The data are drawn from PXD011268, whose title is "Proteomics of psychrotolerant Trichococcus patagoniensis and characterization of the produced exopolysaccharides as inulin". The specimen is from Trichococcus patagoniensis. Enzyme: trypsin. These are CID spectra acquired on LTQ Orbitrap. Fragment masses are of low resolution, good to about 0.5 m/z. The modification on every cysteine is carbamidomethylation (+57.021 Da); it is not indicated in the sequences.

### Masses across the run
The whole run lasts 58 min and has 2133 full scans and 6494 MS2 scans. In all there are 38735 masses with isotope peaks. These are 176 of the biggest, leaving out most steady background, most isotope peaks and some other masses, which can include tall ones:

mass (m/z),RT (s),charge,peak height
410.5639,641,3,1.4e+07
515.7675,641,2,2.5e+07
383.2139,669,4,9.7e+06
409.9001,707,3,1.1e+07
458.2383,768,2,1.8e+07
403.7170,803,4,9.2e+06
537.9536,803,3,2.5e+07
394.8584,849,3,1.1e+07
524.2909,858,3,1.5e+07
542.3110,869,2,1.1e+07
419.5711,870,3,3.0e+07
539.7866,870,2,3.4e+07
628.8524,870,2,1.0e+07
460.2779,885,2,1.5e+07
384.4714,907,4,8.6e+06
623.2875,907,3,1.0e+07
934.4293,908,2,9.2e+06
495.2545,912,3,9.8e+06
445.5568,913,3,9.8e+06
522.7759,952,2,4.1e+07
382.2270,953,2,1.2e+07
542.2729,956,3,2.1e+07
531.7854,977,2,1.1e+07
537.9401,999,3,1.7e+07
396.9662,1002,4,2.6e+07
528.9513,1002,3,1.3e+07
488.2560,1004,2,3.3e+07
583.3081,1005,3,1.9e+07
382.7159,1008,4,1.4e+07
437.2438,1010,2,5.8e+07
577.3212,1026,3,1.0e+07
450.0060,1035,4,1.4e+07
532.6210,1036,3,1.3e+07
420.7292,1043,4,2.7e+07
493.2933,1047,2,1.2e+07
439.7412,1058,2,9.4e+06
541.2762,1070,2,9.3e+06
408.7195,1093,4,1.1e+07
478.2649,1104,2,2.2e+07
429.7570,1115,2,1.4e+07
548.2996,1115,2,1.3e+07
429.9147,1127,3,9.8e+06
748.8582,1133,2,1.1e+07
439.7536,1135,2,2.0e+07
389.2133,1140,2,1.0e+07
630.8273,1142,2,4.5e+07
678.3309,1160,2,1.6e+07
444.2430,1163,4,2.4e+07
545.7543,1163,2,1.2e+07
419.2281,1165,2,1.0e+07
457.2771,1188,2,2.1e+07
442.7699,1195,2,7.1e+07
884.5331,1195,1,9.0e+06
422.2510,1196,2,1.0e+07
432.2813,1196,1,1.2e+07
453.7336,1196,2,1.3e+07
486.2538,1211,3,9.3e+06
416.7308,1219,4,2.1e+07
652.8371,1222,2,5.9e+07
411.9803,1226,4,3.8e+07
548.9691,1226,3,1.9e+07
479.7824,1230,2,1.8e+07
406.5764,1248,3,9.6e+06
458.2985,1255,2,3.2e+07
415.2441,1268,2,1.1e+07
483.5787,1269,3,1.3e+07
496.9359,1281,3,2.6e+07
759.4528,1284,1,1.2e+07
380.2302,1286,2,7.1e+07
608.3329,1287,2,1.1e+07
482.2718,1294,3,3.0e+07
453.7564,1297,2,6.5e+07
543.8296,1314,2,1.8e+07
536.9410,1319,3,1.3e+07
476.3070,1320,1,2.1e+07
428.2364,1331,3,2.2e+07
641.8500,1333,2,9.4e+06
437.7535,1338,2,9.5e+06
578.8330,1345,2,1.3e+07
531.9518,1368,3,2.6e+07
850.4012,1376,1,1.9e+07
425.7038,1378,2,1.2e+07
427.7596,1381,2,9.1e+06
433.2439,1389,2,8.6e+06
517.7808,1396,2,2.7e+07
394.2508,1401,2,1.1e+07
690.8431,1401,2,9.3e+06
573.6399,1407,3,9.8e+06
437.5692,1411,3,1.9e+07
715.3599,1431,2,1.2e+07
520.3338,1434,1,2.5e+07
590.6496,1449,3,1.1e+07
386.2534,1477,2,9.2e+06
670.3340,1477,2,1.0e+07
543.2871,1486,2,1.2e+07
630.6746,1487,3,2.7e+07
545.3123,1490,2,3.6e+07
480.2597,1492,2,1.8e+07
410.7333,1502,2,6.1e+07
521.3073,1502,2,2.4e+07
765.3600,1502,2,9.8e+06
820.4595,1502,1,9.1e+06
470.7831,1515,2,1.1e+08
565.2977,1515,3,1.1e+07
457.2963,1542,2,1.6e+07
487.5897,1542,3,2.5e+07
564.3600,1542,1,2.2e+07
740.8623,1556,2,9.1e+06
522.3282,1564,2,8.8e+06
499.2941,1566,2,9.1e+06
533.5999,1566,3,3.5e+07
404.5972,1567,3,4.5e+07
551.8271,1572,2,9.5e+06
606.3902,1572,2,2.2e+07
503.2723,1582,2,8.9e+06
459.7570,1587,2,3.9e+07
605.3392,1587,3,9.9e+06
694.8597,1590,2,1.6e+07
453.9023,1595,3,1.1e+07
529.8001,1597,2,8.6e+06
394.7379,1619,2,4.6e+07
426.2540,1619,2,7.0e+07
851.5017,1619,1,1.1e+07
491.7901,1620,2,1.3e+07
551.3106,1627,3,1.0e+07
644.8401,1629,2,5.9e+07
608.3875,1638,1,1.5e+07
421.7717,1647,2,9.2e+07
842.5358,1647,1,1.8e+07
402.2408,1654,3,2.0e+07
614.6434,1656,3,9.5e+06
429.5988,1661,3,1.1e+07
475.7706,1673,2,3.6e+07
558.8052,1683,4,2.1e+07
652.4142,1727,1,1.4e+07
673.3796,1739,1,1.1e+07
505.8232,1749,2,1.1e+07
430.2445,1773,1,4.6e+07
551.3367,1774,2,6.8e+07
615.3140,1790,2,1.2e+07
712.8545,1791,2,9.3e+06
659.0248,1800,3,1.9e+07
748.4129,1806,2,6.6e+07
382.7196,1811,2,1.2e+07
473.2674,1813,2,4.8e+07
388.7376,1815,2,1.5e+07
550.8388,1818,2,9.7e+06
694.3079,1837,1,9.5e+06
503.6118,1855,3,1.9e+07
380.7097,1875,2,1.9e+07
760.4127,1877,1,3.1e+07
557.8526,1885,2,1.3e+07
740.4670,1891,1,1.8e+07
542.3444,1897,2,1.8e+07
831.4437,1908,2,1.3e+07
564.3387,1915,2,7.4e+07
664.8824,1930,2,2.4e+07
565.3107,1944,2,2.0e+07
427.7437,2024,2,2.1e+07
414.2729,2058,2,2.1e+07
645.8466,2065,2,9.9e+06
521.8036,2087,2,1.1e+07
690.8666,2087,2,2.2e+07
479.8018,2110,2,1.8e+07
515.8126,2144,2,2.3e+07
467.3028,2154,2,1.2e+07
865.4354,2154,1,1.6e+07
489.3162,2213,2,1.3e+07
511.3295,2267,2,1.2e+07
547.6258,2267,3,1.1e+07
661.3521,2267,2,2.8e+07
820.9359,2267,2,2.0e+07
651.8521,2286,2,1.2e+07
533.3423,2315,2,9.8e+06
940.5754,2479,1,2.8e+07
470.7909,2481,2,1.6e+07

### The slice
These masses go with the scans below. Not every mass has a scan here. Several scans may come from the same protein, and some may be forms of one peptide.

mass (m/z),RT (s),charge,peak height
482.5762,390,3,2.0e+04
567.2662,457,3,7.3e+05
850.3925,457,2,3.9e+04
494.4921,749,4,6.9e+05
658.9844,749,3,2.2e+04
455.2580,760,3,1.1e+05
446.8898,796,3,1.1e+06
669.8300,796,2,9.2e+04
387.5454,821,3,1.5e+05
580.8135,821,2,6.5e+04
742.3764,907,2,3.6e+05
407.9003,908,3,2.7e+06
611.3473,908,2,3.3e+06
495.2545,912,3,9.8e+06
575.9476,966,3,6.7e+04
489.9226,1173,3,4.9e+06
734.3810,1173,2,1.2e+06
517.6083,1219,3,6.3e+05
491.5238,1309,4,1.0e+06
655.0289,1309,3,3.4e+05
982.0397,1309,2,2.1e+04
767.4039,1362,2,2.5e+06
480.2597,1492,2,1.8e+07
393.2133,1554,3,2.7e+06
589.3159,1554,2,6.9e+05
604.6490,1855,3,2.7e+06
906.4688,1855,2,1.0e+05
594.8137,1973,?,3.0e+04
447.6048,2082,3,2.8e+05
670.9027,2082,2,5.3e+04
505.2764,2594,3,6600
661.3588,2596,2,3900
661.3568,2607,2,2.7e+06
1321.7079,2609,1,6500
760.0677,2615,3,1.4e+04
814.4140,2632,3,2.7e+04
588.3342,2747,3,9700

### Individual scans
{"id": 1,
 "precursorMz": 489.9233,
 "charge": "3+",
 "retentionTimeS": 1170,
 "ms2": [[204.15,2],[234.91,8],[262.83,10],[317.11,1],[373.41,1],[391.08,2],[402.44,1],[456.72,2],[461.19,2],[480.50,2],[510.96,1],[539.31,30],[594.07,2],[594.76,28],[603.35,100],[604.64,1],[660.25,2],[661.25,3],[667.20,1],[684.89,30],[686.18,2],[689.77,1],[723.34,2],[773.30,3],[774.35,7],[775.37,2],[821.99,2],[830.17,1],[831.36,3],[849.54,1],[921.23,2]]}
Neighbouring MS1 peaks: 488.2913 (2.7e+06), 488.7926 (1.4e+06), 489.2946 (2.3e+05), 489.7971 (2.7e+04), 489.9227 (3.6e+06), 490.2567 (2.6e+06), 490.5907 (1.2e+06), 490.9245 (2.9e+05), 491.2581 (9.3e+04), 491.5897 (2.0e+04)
Potential peptides:
- VYQGVVVSDKMDK | 99%
Matched peaks: 603.35 (y11++), 539.31 (y10++), 684.89 (y12++), 594.76 (b11-H2O++ or y11-NH3++), 262.83 (b2+), 234.91 (a2+), 661.25 (b12++), 391.08 (b3+), 821.99 (y7+)

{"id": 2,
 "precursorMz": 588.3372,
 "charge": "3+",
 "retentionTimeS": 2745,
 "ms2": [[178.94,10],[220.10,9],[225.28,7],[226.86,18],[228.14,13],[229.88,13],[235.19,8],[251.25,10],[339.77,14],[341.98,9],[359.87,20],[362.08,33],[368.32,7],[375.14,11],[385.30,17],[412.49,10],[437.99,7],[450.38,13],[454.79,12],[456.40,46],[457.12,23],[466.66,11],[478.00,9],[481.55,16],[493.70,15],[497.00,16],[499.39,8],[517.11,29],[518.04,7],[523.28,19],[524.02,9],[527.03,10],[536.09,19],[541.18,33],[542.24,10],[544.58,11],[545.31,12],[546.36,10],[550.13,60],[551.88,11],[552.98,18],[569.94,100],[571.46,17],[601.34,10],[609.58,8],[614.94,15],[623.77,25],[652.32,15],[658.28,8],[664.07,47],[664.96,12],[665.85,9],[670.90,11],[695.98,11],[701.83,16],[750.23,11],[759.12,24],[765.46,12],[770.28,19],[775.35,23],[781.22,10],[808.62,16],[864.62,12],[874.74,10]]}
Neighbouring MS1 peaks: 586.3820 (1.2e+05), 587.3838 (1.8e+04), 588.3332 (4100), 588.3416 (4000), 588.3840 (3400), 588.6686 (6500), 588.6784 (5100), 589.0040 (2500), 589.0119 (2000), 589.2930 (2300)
Potential peptides:
- TLVKQSIESLFGVDVK | 99%
Matched peaks: 569.94 (b5+), 550.13 (b10++), 664.07 (y6+), 541.18 (b10-H2O++), 517.11 (y5+), 623.77 (b11++), 759.12 (b14++ or y7-H2O+), 770.28 (b7+), 701.83 (b13++), 497.00 (y9++), 652.32 (b12++ or y12-H2O++), 493.70 (b9++), 450.38 (b8++), 664.96 (y6+ M+1), 518.04 (y5+ M+1)

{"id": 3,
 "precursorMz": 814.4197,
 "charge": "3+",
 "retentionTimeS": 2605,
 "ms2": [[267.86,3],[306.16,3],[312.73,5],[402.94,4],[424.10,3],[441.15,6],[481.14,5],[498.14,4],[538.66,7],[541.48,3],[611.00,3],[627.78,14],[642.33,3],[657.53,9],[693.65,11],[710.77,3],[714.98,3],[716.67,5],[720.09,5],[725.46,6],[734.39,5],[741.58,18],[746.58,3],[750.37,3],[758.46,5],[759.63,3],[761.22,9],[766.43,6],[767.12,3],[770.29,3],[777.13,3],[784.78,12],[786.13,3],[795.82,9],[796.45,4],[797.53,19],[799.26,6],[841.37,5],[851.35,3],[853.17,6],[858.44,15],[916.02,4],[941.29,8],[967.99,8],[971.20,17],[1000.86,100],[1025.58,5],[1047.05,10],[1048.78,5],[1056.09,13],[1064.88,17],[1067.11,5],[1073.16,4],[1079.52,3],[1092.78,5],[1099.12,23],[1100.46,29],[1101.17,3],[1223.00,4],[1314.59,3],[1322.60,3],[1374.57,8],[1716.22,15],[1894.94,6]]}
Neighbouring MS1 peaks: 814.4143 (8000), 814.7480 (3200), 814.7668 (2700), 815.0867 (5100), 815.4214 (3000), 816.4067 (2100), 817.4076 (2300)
Potential peptides:
- AAVAQGLDADIFAVSASEADAHLAK | 99%
Matched peaks: 1000.86 (y20++), 1100.46 (y22++), 797.53 (b9+), 1064.88 (y21++), 858.44 (y17++), 1056.09 (b22++ or y21-H2O++), 1047.05 (b22-H2O++), 761.22 (y23-H2O+++), 941.29 (y9+), 441.15 (b5+), 725.46 (y7+), 481.14 (b6-NH3+), 1025.58 (b11+), 916.02 (y18++), 498.14 (b6+), 767.12 (y23+++)

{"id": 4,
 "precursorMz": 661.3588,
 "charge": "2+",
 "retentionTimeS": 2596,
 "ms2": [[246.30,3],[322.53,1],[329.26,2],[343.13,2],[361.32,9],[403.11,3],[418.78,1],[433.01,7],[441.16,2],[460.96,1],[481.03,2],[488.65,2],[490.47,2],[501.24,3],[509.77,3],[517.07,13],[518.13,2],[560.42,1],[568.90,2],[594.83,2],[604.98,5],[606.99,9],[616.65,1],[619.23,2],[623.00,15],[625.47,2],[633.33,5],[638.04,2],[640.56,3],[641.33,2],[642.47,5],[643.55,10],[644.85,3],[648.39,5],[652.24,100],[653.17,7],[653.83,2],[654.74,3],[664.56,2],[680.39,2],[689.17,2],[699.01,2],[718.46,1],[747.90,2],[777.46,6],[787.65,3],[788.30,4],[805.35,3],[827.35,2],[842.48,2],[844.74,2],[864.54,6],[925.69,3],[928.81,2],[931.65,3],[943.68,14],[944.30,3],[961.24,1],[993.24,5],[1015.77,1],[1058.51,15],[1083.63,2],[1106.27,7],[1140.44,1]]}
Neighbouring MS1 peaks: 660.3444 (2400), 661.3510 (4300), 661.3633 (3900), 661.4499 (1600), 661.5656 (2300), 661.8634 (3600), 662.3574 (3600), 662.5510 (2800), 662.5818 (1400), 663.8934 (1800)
Potential peptides:
- QSIESLFGVDVK | 99%
Matched peaks: 652.24 (precursor-H2O++), 1058.51 (b10-H2O+), 943.68 (b9-H2O+), 517.07 (y5+ or a5+), 361.32 (y3+), 864.54 (y8+), 788.30 (b7-NH3+), 246.30 (y2+), 805.35 (b7+), 329.26 (b3+), 664.56 (y6+)

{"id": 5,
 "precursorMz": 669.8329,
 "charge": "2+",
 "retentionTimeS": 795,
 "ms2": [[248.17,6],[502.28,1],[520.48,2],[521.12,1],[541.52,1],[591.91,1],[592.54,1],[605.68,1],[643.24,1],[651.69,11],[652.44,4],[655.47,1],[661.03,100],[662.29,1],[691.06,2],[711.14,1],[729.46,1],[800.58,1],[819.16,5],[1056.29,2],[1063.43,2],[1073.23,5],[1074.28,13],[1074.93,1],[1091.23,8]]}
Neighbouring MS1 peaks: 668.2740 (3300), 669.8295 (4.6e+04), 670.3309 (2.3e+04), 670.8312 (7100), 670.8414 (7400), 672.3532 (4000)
Potential peptides:
- QFEDKVAGTDTK | 99%
Matched peaks: 661.03 (precursor-H2O++), 1074.28 (b10-NH3+), 1091.23 (b10+), 1073.23 (b10-H2O+), 819.16 (y8+), 521.12 (y5+)

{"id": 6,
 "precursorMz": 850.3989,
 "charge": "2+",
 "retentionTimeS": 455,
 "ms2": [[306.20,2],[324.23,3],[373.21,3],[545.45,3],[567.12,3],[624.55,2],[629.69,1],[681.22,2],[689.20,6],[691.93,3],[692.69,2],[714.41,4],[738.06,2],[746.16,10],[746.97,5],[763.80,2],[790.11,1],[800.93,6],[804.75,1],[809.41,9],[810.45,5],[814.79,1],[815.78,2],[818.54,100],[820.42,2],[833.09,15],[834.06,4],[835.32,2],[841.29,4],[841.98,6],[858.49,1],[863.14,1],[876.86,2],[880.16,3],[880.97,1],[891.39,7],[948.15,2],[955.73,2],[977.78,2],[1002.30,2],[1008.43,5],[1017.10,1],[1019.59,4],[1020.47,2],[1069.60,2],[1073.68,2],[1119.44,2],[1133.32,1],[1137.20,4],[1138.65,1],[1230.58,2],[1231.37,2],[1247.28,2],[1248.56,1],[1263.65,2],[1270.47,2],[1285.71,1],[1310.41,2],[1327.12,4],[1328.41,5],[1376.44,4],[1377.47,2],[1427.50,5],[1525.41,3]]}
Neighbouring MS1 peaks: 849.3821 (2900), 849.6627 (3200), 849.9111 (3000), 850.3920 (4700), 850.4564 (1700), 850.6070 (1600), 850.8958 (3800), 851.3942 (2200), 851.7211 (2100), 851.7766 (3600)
Potential peptides:
- AHDENNQAKM[Oxidation]GDVVR | 99%
Matched peaks: 746.16 (y13++), 809.41 (b7+), 891.39 (y8+), 1008.43 (b9+), 810.45 (b7+ M+1), 841.29 (precursor-H2O++), 1019.59 (y9+), 1376.44 (y12+), 545.45 (y5+), 324.23 (b3+), 373.21 (y3+), 880.16 (b8+), 567.12 (b5+), 624.55 (y11++), 1377.47 (y12+ M+1), 1020.47 (y9+ M+1), 880.97 (b8+ M+1)

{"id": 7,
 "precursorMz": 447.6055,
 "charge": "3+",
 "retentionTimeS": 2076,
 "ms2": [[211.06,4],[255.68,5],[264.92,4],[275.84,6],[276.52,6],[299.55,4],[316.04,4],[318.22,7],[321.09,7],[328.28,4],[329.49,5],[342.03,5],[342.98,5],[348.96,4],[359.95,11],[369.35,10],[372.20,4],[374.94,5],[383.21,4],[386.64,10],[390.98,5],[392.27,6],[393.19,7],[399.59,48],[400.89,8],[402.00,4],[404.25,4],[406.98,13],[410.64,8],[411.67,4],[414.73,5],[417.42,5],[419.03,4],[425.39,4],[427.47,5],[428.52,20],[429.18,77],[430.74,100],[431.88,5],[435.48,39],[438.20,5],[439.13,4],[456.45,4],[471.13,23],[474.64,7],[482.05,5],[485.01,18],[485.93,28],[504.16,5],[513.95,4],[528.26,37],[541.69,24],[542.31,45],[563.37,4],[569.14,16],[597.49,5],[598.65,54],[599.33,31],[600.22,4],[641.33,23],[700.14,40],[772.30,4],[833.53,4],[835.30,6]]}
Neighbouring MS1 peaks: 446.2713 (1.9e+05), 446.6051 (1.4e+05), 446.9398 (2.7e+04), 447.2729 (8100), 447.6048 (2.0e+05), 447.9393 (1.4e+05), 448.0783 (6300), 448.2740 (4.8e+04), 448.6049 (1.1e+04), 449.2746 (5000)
Potential peptides:
- KIDVLMLGPQVK | 98%
Matched peaks: 700.14 (b6+), 435.48 (b8++), 528.26 (y5+), 541.69 (y10-NH3++ or y10-H2O++), 471.13 (y4+), 641.33 (y6+), 569.14 (b5+), 406.98 (b7++), 386.64 (y7++), 321.09 (y6++), 772.30 (y7+)

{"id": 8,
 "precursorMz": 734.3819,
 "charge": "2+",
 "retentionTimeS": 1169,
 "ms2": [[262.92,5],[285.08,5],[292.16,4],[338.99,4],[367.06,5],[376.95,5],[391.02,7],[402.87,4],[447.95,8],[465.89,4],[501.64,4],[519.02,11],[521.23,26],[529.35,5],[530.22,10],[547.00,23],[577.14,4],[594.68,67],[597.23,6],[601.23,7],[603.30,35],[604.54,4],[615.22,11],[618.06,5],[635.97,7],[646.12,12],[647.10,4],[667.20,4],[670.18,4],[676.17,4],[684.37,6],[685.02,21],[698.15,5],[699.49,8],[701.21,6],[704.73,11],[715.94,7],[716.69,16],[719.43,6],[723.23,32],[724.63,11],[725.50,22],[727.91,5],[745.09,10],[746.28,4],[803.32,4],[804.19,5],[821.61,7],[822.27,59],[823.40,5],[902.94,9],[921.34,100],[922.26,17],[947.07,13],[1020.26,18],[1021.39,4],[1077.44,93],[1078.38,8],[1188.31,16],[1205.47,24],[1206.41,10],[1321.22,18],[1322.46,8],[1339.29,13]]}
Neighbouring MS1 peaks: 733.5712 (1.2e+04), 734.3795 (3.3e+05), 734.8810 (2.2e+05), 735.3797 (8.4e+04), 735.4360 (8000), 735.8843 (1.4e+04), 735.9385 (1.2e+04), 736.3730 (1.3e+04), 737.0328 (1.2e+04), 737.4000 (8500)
Same neutral mass as scan 1, at another charge and at about the same time. The peaks in common include scan 1's b2+, b3+, y7+, y11++ and y12++.
Potential peptides:
- VYQGVVVSDKMDK | 99%
Matched peaks: 921.34 (y8+), 1077.44 (y10+), 594.68 (b11-H2O++ or y11-H2O++), 822.27 (y7+), 603.30 (y11++), 723.23 (y6+), 521.23 (y4+), 1205.47 (y11+), 547.00 (b5+), 725.50 (precursor-H2O++), 685.02 (y12++), 1020.26 (y9+), 922.26 (y8+ M+1), 1188.31 (b11-H2O+ or y11-NH3+), 947.07 (b9+), 646.12 (b6+), 519.02 (a5+), 530.22 (b5-NH3+ or y10-H2O++), 745.09 (b7+), 1078.38 (y10+ M+1), 447.95 (b4+), 635.97 (y5+), 391.02 (b3+), 262.92 (b2+), 804.19 (y7-H2O+), 823.40 (y7+ M+1), 647.10 (b6+ M+1), 1021.39 (y9+ M+1), 746.28 (b7+ M+1)

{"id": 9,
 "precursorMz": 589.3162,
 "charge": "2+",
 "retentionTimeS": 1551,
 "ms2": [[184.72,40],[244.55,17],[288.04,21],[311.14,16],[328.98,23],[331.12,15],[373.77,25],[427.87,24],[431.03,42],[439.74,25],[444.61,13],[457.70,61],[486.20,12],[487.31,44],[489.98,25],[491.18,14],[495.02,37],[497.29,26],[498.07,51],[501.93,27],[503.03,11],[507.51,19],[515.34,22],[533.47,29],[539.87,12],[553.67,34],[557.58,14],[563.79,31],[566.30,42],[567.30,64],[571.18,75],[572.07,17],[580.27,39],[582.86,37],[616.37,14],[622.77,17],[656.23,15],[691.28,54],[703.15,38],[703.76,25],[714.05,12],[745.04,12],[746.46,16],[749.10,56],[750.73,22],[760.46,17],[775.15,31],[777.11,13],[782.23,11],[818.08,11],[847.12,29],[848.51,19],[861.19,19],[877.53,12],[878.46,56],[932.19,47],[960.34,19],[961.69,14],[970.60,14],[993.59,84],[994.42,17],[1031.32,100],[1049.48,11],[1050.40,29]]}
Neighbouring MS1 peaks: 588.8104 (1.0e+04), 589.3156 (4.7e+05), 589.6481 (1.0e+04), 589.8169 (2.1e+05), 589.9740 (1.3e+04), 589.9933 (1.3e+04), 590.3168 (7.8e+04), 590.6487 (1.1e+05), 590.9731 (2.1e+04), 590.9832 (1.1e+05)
Potential peptides:
- AIDEFDRLAK | 99%
Matched peaks: 1031.32 (b9+), 993.59 (y8+), 878.46 (y7+), 749.10 (y6+), 691.28 (b6+), 487.31 (y4+), 580.27 (precursor-H2O++), 553.67 (y9++), 847.12 (b7+), 497.29 (y8++), 439.74 (y7++), 960.34 (b8+), 994.42 (y8+ M+1), 331.12 (y3+)

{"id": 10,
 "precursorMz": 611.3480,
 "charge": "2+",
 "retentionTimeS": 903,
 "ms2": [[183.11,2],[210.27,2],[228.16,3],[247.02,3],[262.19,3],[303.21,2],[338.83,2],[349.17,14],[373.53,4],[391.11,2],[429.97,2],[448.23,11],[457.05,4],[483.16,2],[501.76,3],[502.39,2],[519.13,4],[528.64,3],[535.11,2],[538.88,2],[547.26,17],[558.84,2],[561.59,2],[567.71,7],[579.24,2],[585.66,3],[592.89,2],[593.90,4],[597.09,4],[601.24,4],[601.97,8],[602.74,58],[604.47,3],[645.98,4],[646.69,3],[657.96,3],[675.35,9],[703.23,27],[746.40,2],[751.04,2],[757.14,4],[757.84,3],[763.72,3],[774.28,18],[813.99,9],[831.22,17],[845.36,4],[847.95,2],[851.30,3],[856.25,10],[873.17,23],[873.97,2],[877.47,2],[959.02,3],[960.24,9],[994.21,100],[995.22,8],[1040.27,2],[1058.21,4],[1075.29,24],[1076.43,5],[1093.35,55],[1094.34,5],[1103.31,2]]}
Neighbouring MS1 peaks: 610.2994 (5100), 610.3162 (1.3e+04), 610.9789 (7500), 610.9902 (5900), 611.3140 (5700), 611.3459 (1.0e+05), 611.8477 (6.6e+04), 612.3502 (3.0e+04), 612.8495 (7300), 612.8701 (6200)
Potential peptides:
- KVYQGVVVSDK | 99%
Matched peaks: 994.21 (y9+), 1093.35 (y10+), 703.23 (y7+), 1075.29 (b10+), 873.17 (b8+), 774.28 (b7+), 547.26 (y5+ or y10++), 831.22 (y8+), 349.17 (y3+), 448.23 (y4+), 856.25 (b8-NH3+), 675.35 (b6+), 960.24 (b9+), 995.22 (y9+ M+1), 1094.34 (y10+ M+1), 757.14 (b7-NH3+), 519.13 (b4+), 845.36 (a8+), 228.16 (b2+), 391.11 (b3+)

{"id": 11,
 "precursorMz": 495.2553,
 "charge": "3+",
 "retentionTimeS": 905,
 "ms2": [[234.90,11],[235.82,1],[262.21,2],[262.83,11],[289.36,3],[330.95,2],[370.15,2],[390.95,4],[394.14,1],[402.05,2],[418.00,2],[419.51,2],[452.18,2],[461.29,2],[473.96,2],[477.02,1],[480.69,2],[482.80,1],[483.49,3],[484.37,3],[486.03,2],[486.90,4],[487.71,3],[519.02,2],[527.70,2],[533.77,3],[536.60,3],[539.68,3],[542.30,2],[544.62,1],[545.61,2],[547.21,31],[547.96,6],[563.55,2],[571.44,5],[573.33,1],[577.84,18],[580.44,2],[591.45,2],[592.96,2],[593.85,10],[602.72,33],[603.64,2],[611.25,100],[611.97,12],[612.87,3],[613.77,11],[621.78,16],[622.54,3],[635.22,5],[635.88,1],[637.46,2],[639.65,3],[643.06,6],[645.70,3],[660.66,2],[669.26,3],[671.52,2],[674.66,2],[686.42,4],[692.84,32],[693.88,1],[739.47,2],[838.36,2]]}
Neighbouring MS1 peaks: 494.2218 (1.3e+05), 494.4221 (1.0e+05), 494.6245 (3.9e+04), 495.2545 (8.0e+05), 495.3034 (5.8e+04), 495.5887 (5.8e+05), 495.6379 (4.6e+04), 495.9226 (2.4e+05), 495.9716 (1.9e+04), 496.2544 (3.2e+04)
Against scan 8, the neutral mass is about 15.99 Da heavier. Shared peaks include that scan's b2+. Moved by the same mass, divided by the ion's charge: scan 8's y11++ to 611.25, y12++ to 692.84.
Potential peptides:
- VYQGVVVSDKM[Oxidation]DK | 99%
Matched peaks: 611.25 (y11++), 692.84 (y12++), 547.21 (y10++ or b5+), 611.97 (b11++), 262.83 (b2+), 234.90 (a2+), 669.26 (b12++), 419.51 (y7++)

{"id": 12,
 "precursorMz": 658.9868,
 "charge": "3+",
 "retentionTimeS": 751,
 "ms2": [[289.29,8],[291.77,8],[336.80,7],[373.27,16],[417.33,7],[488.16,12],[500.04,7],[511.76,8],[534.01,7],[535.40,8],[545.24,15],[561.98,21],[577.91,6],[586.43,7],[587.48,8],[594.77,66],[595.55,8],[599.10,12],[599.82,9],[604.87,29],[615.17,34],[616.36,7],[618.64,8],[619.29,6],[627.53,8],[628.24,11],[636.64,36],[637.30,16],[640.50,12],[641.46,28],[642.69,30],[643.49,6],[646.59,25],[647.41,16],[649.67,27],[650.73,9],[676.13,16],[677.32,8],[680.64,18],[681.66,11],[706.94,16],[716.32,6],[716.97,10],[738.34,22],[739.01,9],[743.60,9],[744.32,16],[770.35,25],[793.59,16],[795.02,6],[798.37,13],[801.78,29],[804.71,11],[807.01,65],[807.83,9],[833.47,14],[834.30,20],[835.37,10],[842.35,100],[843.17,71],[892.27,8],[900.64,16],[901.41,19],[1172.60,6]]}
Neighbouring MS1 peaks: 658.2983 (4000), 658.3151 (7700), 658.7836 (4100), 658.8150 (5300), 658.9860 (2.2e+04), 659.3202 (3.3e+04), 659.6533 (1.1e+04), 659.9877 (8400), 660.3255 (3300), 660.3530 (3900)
Potential peptides:
- YKAHDENNQAKMGDVVR | 99%
Matched peaks: 842.35 (y15++), 807.01 (y14++), 615.17 (b5+), 801.78 (b14++), 604.87 (y16+++), 641.46 (b11-H2O++), 738.34 (y13++), 901.41 (b16++), 680.64 (y12++), 744.32 (b6+ or b13++), 676.13 (y6+), 373.27 (y3+), 706.94 (b12-H2O++), 545.24 (y5+), 488.16 (y4+), 677.32 (y6+ M+1), 500.04 (b4+), 586.43 (b10++)

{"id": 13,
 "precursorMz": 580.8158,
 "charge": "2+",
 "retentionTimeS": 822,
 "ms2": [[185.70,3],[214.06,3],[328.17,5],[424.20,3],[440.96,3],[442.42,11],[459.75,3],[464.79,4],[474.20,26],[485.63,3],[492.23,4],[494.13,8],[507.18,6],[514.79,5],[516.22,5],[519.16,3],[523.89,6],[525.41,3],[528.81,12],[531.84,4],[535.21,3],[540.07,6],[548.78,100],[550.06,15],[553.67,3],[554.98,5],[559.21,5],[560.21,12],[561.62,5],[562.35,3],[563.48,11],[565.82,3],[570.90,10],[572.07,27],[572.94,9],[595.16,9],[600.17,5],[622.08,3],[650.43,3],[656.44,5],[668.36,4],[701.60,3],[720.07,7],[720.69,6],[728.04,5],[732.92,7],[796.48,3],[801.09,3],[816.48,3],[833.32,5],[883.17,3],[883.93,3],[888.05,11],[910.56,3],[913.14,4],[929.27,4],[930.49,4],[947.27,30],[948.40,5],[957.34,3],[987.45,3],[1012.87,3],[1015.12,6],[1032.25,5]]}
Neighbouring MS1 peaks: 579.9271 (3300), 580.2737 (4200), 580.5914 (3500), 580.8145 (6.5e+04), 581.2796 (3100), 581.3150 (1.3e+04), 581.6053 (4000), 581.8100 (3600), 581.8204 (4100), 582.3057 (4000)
Potential peptides:
- NVNIM[Oxidation]NVRGK | 99%
Matched peaks: 947.27 (y8+), 474.20 (y8++), 560.21 (a5+), 720.07 (y6+), 948.40 (y8+ M+1), 833.32 (y7+), 801.09 (b7+), 214.06 (b2+), 957.34 (b8+)

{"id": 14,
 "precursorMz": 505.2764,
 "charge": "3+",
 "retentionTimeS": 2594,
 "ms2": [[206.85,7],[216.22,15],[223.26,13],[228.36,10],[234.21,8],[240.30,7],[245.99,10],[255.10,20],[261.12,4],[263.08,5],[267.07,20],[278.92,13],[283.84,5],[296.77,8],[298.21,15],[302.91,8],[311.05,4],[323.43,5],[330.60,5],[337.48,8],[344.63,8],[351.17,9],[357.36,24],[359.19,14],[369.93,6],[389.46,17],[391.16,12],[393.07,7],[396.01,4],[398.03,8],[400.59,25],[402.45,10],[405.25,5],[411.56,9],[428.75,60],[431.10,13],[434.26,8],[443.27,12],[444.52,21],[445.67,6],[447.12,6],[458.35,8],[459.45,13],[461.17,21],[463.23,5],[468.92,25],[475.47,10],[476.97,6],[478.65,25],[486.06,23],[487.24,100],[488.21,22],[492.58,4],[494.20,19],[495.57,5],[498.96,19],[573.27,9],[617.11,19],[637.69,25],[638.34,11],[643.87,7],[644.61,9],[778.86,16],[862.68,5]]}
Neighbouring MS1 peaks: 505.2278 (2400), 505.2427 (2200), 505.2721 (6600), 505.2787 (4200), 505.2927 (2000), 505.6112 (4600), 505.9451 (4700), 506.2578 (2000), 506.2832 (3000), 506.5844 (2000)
Potential peptides: unassigned

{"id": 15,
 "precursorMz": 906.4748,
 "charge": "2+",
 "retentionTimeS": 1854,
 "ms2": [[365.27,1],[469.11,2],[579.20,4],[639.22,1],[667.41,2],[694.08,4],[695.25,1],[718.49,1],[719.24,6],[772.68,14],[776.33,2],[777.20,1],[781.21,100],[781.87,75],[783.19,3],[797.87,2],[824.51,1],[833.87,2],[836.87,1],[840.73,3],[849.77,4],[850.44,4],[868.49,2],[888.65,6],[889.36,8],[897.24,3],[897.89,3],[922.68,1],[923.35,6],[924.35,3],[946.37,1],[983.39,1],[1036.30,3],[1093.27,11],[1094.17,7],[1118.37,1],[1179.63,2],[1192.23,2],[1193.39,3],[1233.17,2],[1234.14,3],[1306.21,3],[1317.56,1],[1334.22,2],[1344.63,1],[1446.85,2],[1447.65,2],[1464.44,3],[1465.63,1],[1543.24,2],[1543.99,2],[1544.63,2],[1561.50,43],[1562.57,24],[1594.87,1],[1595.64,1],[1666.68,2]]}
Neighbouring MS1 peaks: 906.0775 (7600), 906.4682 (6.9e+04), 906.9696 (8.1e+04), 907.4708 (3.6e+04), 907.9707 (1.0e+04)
Potential peptides:
- IHPGTNVGIGGDDTLFAK | 99%
Matched peaks: 781.21 (y16++), 1561.50 (y16+), 1562.57 (y16+ M+1), 772.68 (y16-H2O++ or y16-NH3++), 1093.27 (y11+), 889.36 (b9+), 1094.17 (y11+ M+1), 923.35 (y9+), 719.24 (b7+), 849.77 (y17++), 694.08 (y6+), 579.20 (y5+), 1036.30 (y10+), 924.35 (y9+ M+1), 1464.44 (y15+), 897.24 (precursor-H2O++), 840.73 (y17-H2O++), 1544.63 (y16-NH3+), 1233.17 (b13+), 1465.63 (y15+ M+1), 1118.37 (b12+), 695.25 (y6+ M+1)

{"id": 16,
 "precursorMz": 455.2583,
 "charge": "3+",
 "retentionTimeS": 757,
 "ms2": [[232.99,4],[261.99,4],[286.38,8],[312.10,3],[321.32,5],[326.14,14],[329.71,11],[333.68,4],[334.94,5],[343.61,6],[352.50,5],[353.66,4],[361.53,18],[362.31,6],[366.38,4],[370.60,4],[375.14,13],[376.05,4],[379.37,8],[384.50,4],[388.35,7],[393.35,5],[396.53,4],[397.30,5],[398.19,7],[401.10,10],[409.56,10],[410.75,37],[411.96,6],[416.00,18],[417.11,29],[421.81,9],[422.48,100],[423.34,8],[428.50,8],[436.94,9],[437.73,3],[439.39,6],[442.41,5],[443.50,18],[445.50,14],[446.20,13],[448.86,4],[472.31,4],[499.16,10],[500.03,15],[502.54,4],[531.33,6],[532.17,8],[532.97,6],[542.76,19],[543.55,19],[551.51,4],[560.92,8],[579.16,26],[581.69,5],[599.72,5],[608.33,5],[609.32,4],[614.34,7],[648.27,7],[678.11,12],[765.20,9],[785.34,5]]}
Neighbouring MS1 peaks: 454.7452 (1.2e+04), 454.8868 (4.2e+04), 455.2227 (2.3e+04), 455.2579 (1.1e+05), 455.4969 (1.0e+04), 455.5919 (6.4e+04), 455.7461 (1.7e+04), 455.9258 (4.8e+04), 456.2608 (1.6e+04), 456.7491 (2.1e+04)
Potential peptides:
- DKKQVSVYPTAK | 99%
Matched peaks: 410.75 (y11-H2O+++), 579.16 (y5+), 416.00 (y4+), 500.03 (b4+), 678.11 (y6+), 765.20 (y7+), 560.92 (y10++), 785.34 (b7+)

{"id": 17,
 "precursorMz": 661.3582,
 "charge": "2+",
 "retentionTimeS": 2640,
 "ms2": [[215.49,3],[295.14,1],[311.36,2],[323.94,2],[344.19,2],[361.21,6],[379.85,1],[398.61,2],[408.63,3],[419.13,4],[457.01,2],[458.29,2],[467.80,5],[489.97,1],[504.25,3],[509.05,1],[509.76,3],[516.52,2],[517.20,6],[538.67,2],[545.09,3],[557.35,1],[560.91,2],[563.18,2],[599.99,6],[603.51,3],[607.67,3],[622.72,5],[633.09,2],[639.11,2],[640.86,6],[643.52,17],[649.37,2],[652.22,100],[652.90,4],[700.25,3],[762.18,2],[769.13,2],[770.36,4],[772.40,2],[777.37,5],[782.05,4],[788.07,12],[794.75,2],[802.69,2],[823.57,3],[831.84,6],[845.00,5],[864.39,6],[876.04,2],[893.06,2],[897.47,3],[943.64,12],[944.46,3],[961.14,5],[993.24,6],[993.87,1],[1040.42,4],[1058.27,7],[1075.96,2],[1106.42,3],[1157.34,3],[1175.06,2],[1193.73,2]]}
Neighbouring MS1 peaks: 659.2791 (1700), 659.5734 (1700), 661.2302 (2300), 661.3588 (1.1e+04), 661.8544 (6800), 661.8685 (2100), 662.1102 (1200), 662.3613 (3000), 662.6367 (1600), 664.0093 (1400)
Potential peptides:
- QSIESLFGVDVK | 99%
Matched peaks: 652.22 (precursor-H2O++), 943.64 (b9-H2O+), 788.07 (b7-NH3+), 864.39 (y8+), 361.21 (y3+), 1106.42 (y10+), 545.09 (b5+), 458.29 (b4+), 1193.73 (y11+)

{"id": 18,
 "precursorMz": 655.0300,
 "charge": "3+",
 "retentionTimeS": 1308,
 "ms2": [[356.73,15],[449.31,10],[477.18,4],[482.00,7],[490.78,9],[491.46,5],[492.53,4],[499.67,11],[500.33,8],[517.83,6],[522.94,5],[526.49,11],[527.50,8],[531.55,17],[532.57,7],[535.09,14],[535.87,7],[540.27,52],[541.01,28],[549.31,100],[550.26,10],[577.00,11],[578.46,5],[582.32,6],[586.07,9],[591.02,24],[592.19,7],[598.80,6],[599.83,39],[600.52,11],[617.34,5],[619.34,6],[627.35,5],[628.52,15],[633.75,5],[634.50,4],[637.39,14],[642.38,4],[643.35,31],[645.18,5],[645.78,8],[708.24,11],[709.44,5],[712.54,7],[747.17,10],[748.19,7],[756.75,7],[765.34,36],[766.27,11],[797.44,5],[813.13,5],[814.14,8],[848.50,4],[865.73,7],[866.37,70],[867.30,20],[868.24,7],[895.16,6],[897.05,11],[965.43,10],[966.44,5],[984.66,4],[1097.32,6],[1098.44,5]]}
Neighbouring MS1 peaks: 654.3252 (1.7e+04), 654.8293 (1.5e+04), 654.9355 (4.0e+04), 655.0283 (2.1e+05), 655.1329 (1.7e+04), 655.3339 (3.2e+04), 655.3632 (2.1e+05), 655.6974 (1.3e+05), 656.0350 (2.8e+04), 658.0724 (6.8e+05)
Potential peptides:
- LGAKRADGQTVTGGSILYR | 99%
Matched peaks: 549.31 (b11++), 866.37 (y8+), 540.27 (b11-H2O++), 599.83 (b12++), 765.34 (y7+), 867.30 (y8+ M+1), 628.52 (b13++), 356.73 (b7++), 766.27 (y7+ M+1), 499.67 (b10++), 708.24 (y6+), 897.05 (y17++), 965.43 (y9+), 449.31 (b9++), 490.78 (b10-H2O++), 797.44 (y15++), 709.44 (y6+ M+1), 966.44 (y9+ M+1)

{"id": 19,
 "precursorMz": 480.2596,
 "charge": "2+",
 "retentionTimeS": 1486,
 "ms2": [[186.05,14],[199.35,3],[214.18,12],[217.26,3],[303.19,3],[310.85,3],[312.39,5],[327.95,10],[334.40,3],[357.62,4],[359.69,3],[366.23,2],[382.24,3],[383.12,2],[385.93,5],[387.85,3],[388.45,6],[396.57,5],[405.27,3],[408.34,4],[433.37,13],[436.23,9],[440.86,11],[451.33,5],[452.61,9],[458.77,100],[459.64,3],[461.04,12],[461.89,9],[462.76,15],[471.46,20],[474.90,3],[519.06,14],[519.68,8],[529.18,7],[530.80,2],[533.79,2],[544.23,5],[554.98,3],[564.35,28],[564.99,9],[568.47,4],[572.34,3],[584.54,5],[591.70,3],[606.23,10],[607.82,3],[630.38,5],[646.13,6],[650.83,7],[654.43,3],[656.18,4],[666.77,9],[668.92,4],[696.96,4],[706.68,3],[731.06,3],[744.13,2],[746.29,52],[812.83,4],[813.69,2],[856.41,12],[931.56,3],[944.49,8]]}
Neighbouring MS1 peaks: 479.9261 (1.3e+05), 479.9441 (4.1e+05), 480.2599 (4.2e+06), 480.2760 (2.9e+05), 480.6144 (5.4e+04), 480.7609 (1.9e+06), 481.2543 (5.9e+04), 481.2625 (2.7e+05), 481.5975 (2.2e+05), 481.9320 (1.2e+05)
Relative to scan 13, the neutral mass is about 201.11 Da lighter. The peaks in common include scan 13's b2+. Shifted by that mass: scan 13's y6+ to 519.06 (y4+ here), y8+ to 746.29 (y6+ here).
Potential peptides:
- NVNIMNVR | 80%
Matched peaks: 746.29 (y6+), 471.46 (precursor-H2O++), 186.05 (a2+), 519.06 (y4+), 214.18 (b2+), 327.95 (b3+), 572.34 (b5+)

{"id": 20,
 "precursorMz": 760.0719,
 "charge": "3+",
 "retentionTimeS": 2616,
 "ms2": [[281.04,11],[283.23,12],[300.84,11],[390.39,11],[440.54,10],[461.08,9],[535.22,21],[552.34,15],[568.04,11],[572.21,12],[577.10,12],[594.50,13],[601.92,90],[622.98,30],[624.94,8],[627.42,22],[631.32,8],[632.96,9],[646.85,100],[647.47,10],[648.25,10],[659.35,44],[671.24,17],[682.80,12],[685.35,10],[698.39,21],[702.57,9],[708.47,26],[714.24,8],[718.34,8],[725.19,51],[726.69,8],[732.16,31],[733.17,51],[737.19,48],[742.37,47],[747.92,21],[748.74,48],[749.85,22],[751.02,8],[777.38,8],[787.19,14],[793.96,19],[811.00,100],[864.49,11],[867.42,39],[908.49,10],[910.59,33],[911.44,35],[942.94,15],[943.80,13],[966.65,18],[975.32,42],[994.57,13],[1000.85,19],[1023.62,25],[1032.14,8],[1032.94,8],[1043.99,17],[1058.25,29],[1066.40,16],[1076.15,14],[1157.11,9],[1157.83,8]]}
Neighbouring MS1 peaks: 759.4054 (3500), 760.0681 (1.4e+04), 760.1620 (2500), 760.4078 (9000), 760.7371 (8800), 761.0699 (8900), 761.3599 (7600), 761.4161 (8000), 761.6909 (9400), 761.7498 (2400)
Potential peptides:
- QSIESLFGVDVKNVNIM[Oxidation]NVR | 99%
Matched peaks: 811.00 (y14++), 601.92 (y10++), 737.19 (y13++), 659.35 (y11++), 975.32 (y8+ or y17++), 867.42 (y15++), 911.44 (y16++), 535.22 (y4+), 552.34 (y9++), 648.25 (y5+), 631.32 (y5-NH3+), 777.38 (a7+), 1032.14 (y18++)

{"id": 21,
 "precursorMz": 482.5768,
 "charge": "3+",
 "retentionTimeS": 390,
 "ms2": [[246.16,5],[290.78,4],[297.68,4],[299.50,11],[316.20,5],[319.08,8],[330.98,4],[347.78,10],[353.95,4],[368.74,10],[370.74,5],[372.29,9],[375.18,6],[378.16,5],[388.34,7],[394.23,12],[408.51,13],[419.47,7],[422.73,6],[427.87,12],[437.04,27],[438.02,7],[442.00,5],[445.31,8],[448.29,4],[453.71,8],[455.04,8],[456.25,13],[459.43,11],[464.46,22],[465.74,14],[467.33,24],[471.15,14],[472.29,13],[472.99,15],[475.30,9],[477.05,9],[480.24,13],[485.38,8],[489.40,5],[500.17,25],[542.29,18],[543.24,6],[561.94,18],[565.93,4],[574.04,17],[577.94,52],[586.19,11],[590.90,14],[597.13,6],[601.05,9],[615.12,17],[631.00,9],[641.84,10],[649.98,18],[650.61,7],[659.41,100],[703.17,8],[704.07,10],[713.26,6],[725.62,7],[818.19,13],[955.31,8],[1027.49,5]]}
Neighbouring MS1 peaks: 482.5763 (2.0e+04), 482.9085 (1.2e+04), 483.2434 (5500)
Potential peptides:
- KYKAHDENNQAK | 98%
Matched peaks: 659.41 (y11++), 577.94 (y10++), 437.04 (b7++), 615.12 (b10++), 818.19 (y7+), 372.29 (b6++), 703.17 (y6+), 955.31 (y8+), 246.16 (b4++)

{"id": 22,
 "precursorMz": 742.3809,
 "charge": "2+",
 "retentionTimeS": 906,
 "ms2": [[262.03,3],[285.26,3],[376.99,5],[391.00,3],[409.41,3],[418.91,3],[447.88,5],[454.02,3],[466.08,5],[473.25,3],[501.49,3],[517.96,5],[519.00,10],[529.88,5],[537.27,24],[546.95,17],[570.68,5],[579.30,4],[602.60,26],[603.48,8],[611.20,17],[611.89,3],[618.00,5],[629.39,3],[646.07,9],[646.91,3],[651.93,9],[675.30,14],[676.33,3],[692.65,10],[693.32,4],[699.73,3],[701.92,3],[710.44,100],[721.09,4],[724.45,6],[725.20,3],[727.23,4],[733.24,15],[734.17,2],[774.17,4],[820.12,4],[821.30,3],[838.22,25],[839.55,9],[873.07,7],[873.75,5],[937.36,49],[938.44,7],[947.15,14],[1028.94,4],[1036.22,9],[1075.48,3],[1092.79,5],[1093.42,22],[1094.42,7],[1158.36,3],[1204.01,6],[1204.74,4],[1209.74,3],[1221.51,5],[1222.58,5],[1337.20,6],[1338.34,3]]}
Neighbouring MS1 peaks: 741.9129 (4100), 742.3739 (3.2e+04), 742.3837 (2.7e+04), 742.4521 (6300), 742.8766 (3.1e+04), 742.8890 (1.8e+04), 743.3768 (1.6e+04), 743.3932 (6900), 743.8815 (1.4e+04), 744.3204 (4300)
Relative to scan 8, the neutral mass is about 16.00 Da heavier. The peaks in common include that scan's b4+, b5+, b6+ and b9+. Shifted by that mass: that scan's y4+ to 537.27, y5+ to 651.93, y7+ to 838.22, y8+ to 937.36, y9+ to 1036.22.
Potential peptides:
- VYQGVVVSDKM[Oxidation]DK | 99%
Matched peaks: 937.36 (y8+), 838.22 (y7+), 537.27 (y4+), 1093.42 (y10+), 546.95 (b5+), 611.20 (y11++), 733.24 (precursor-H2O++), 947.15 (b9+), 519.00 (a5+ or y4-H2O+), 692.65 (y12++), 646.07 (b6+), 1036.22 (y9+), 651.93 (y5+), 938.44 (y8+ M+1), 1094.42 (y10+ M+1), 1337.20 (b12+), 1221.51 (y11+), 529.88 (b5-NH3+), 447.88 (b4+), 727.23 (b7-H2O+), 721.09 (y6-H2O+), 820.12 (y7-H2O+), 262.03 (y2+), 1338.34 (b12+ M+1), 646.91 (b6+ M+1)

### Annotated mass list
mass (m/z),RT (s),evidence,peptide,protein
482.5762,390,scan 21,KYKAHDENNQAK,rpsQ
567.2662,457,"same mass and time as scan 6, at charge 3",AHDENNQAKM[Oxidation]GDVVR,rpsQ
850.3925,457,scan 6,AHDENNQAKM[Oxidation]GDVVR,rpsQ
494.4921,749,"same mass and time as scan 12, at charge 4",YKAHDENNQAKMGDVVR,rpsQ
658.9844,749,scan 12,YKAHDENNQAKMGDVVR,rpsQ
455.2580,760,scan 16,DKKQVSVYPTAK,rpmA
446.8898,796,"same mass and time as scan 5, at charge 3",QFEDKVAGTDTK,PTS system cellobiose-specific IIB component (A0A2T5IDC5)
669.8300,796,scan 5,QFEDKVAGTDTK,PTS system cellobiose-specific IIB component (A0A2T5IDC5)
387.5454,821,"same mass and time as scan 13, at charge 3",NVNIM[Oxidation]NVRGK,rplW
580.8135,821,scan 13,NVNIM[Oxidation]NVRGK,rplW
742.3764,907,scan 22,VYQGVVVSDKM[Oxidation]DK,rpsQ
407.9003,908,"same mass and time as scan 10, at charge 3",KVYQGVVVSDK,rpsQ
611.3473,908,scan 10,KVYQGVVVSDK,rpsQ
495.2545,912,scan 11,VYQGVVVSDKM[Oxidation]DK,rpsQ
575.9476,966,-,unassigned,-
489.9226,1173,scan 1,VYQGVVVSDKMDK,rpsQ
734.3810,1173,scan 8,VYQGVVVSDKMDK,rpsQ
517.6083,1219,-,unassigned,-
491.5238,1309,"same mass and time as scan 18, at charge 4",LGAKRADGQTVTGGSILYR,rpmA
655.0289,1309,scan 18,LGAKRADGQTVTGGSILYR,rpmA
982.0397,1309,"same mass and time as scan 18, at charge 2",LGAKRADGQTVTGGSILYR,rpmA
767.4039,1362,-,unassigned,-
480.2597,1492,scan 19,NVNIMNVR (uncertain),"rplW, if the peptide is right"
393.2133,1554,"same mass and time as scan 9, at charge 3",AIDEFDRLAK,rpsF
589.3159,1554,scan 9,AIDEFDRLAK,rpsF
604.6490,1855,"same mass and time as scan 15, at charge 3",IHPGTNVGIGGDDTLFAK,rpmA
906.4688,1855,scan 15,IHPGTNVGIGGDDTLFAK,rpmA
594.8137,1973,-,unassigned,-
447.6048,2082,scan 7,KIDVLMLGPQVK,PTS system cellobiose-specific IIB component (A0A2T5IDC5)
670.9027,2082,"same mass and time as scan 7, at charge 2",KIDVLMLGPQVK,PTS system cellobiose-specific IIB component (A0A2T5IDC5)
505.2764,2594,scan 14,unassigned,-
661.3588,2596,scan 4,QSIESLFGVDVK,rplW
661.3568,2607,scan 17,QSIESLFGVDVK,rplW
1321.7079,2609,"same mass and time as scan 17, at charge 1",QSIESLFGVDVK,rplW
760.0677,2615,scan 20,QSIESLFGVDVKNVNIM[Oxidation]NVR,rplW
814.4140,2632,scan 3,AAVAQGLDADIFAVSASEADAHLAK,PTS system cellobiose-specific IIB component (A0A2T5IDC5)
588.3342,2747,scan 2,TLVKQSIESLFGVDVK,rplW

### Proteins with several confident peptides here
- Scans 1, 6, 8, 10, 11, 12, 21 and 22: 5 peptides of Small ribosomal subunit protein uS17 (rpsQ, A0A2T5IP95). These scans cover residues 9-22 and 46-63 of its 88 residues.
- Scans 2, 4, 13, 17 and 20: 4 peptides of Large ribosomal subunit protein uL23 (rplW, A0A2T5IPA0). These scans cover residues 36-61 of its 94 residues. Scan 19 may belong here too.
- Scans 3, 5 and 7: 3 peptides of PTS system cellobiose-specific IIB component (C8U37_12055, A0A2T5IDC5). These scans cover residues 26-50, 52-63 and 68-79 of its 106 residues.
- Scans 15, 16 and 18: 3 peptides of Large ribosomal subunit protein bL27 (rpmA, A0A2T5IR69). These scans cover residues 29-47, 53-70 and 83-94 of its 94 residues.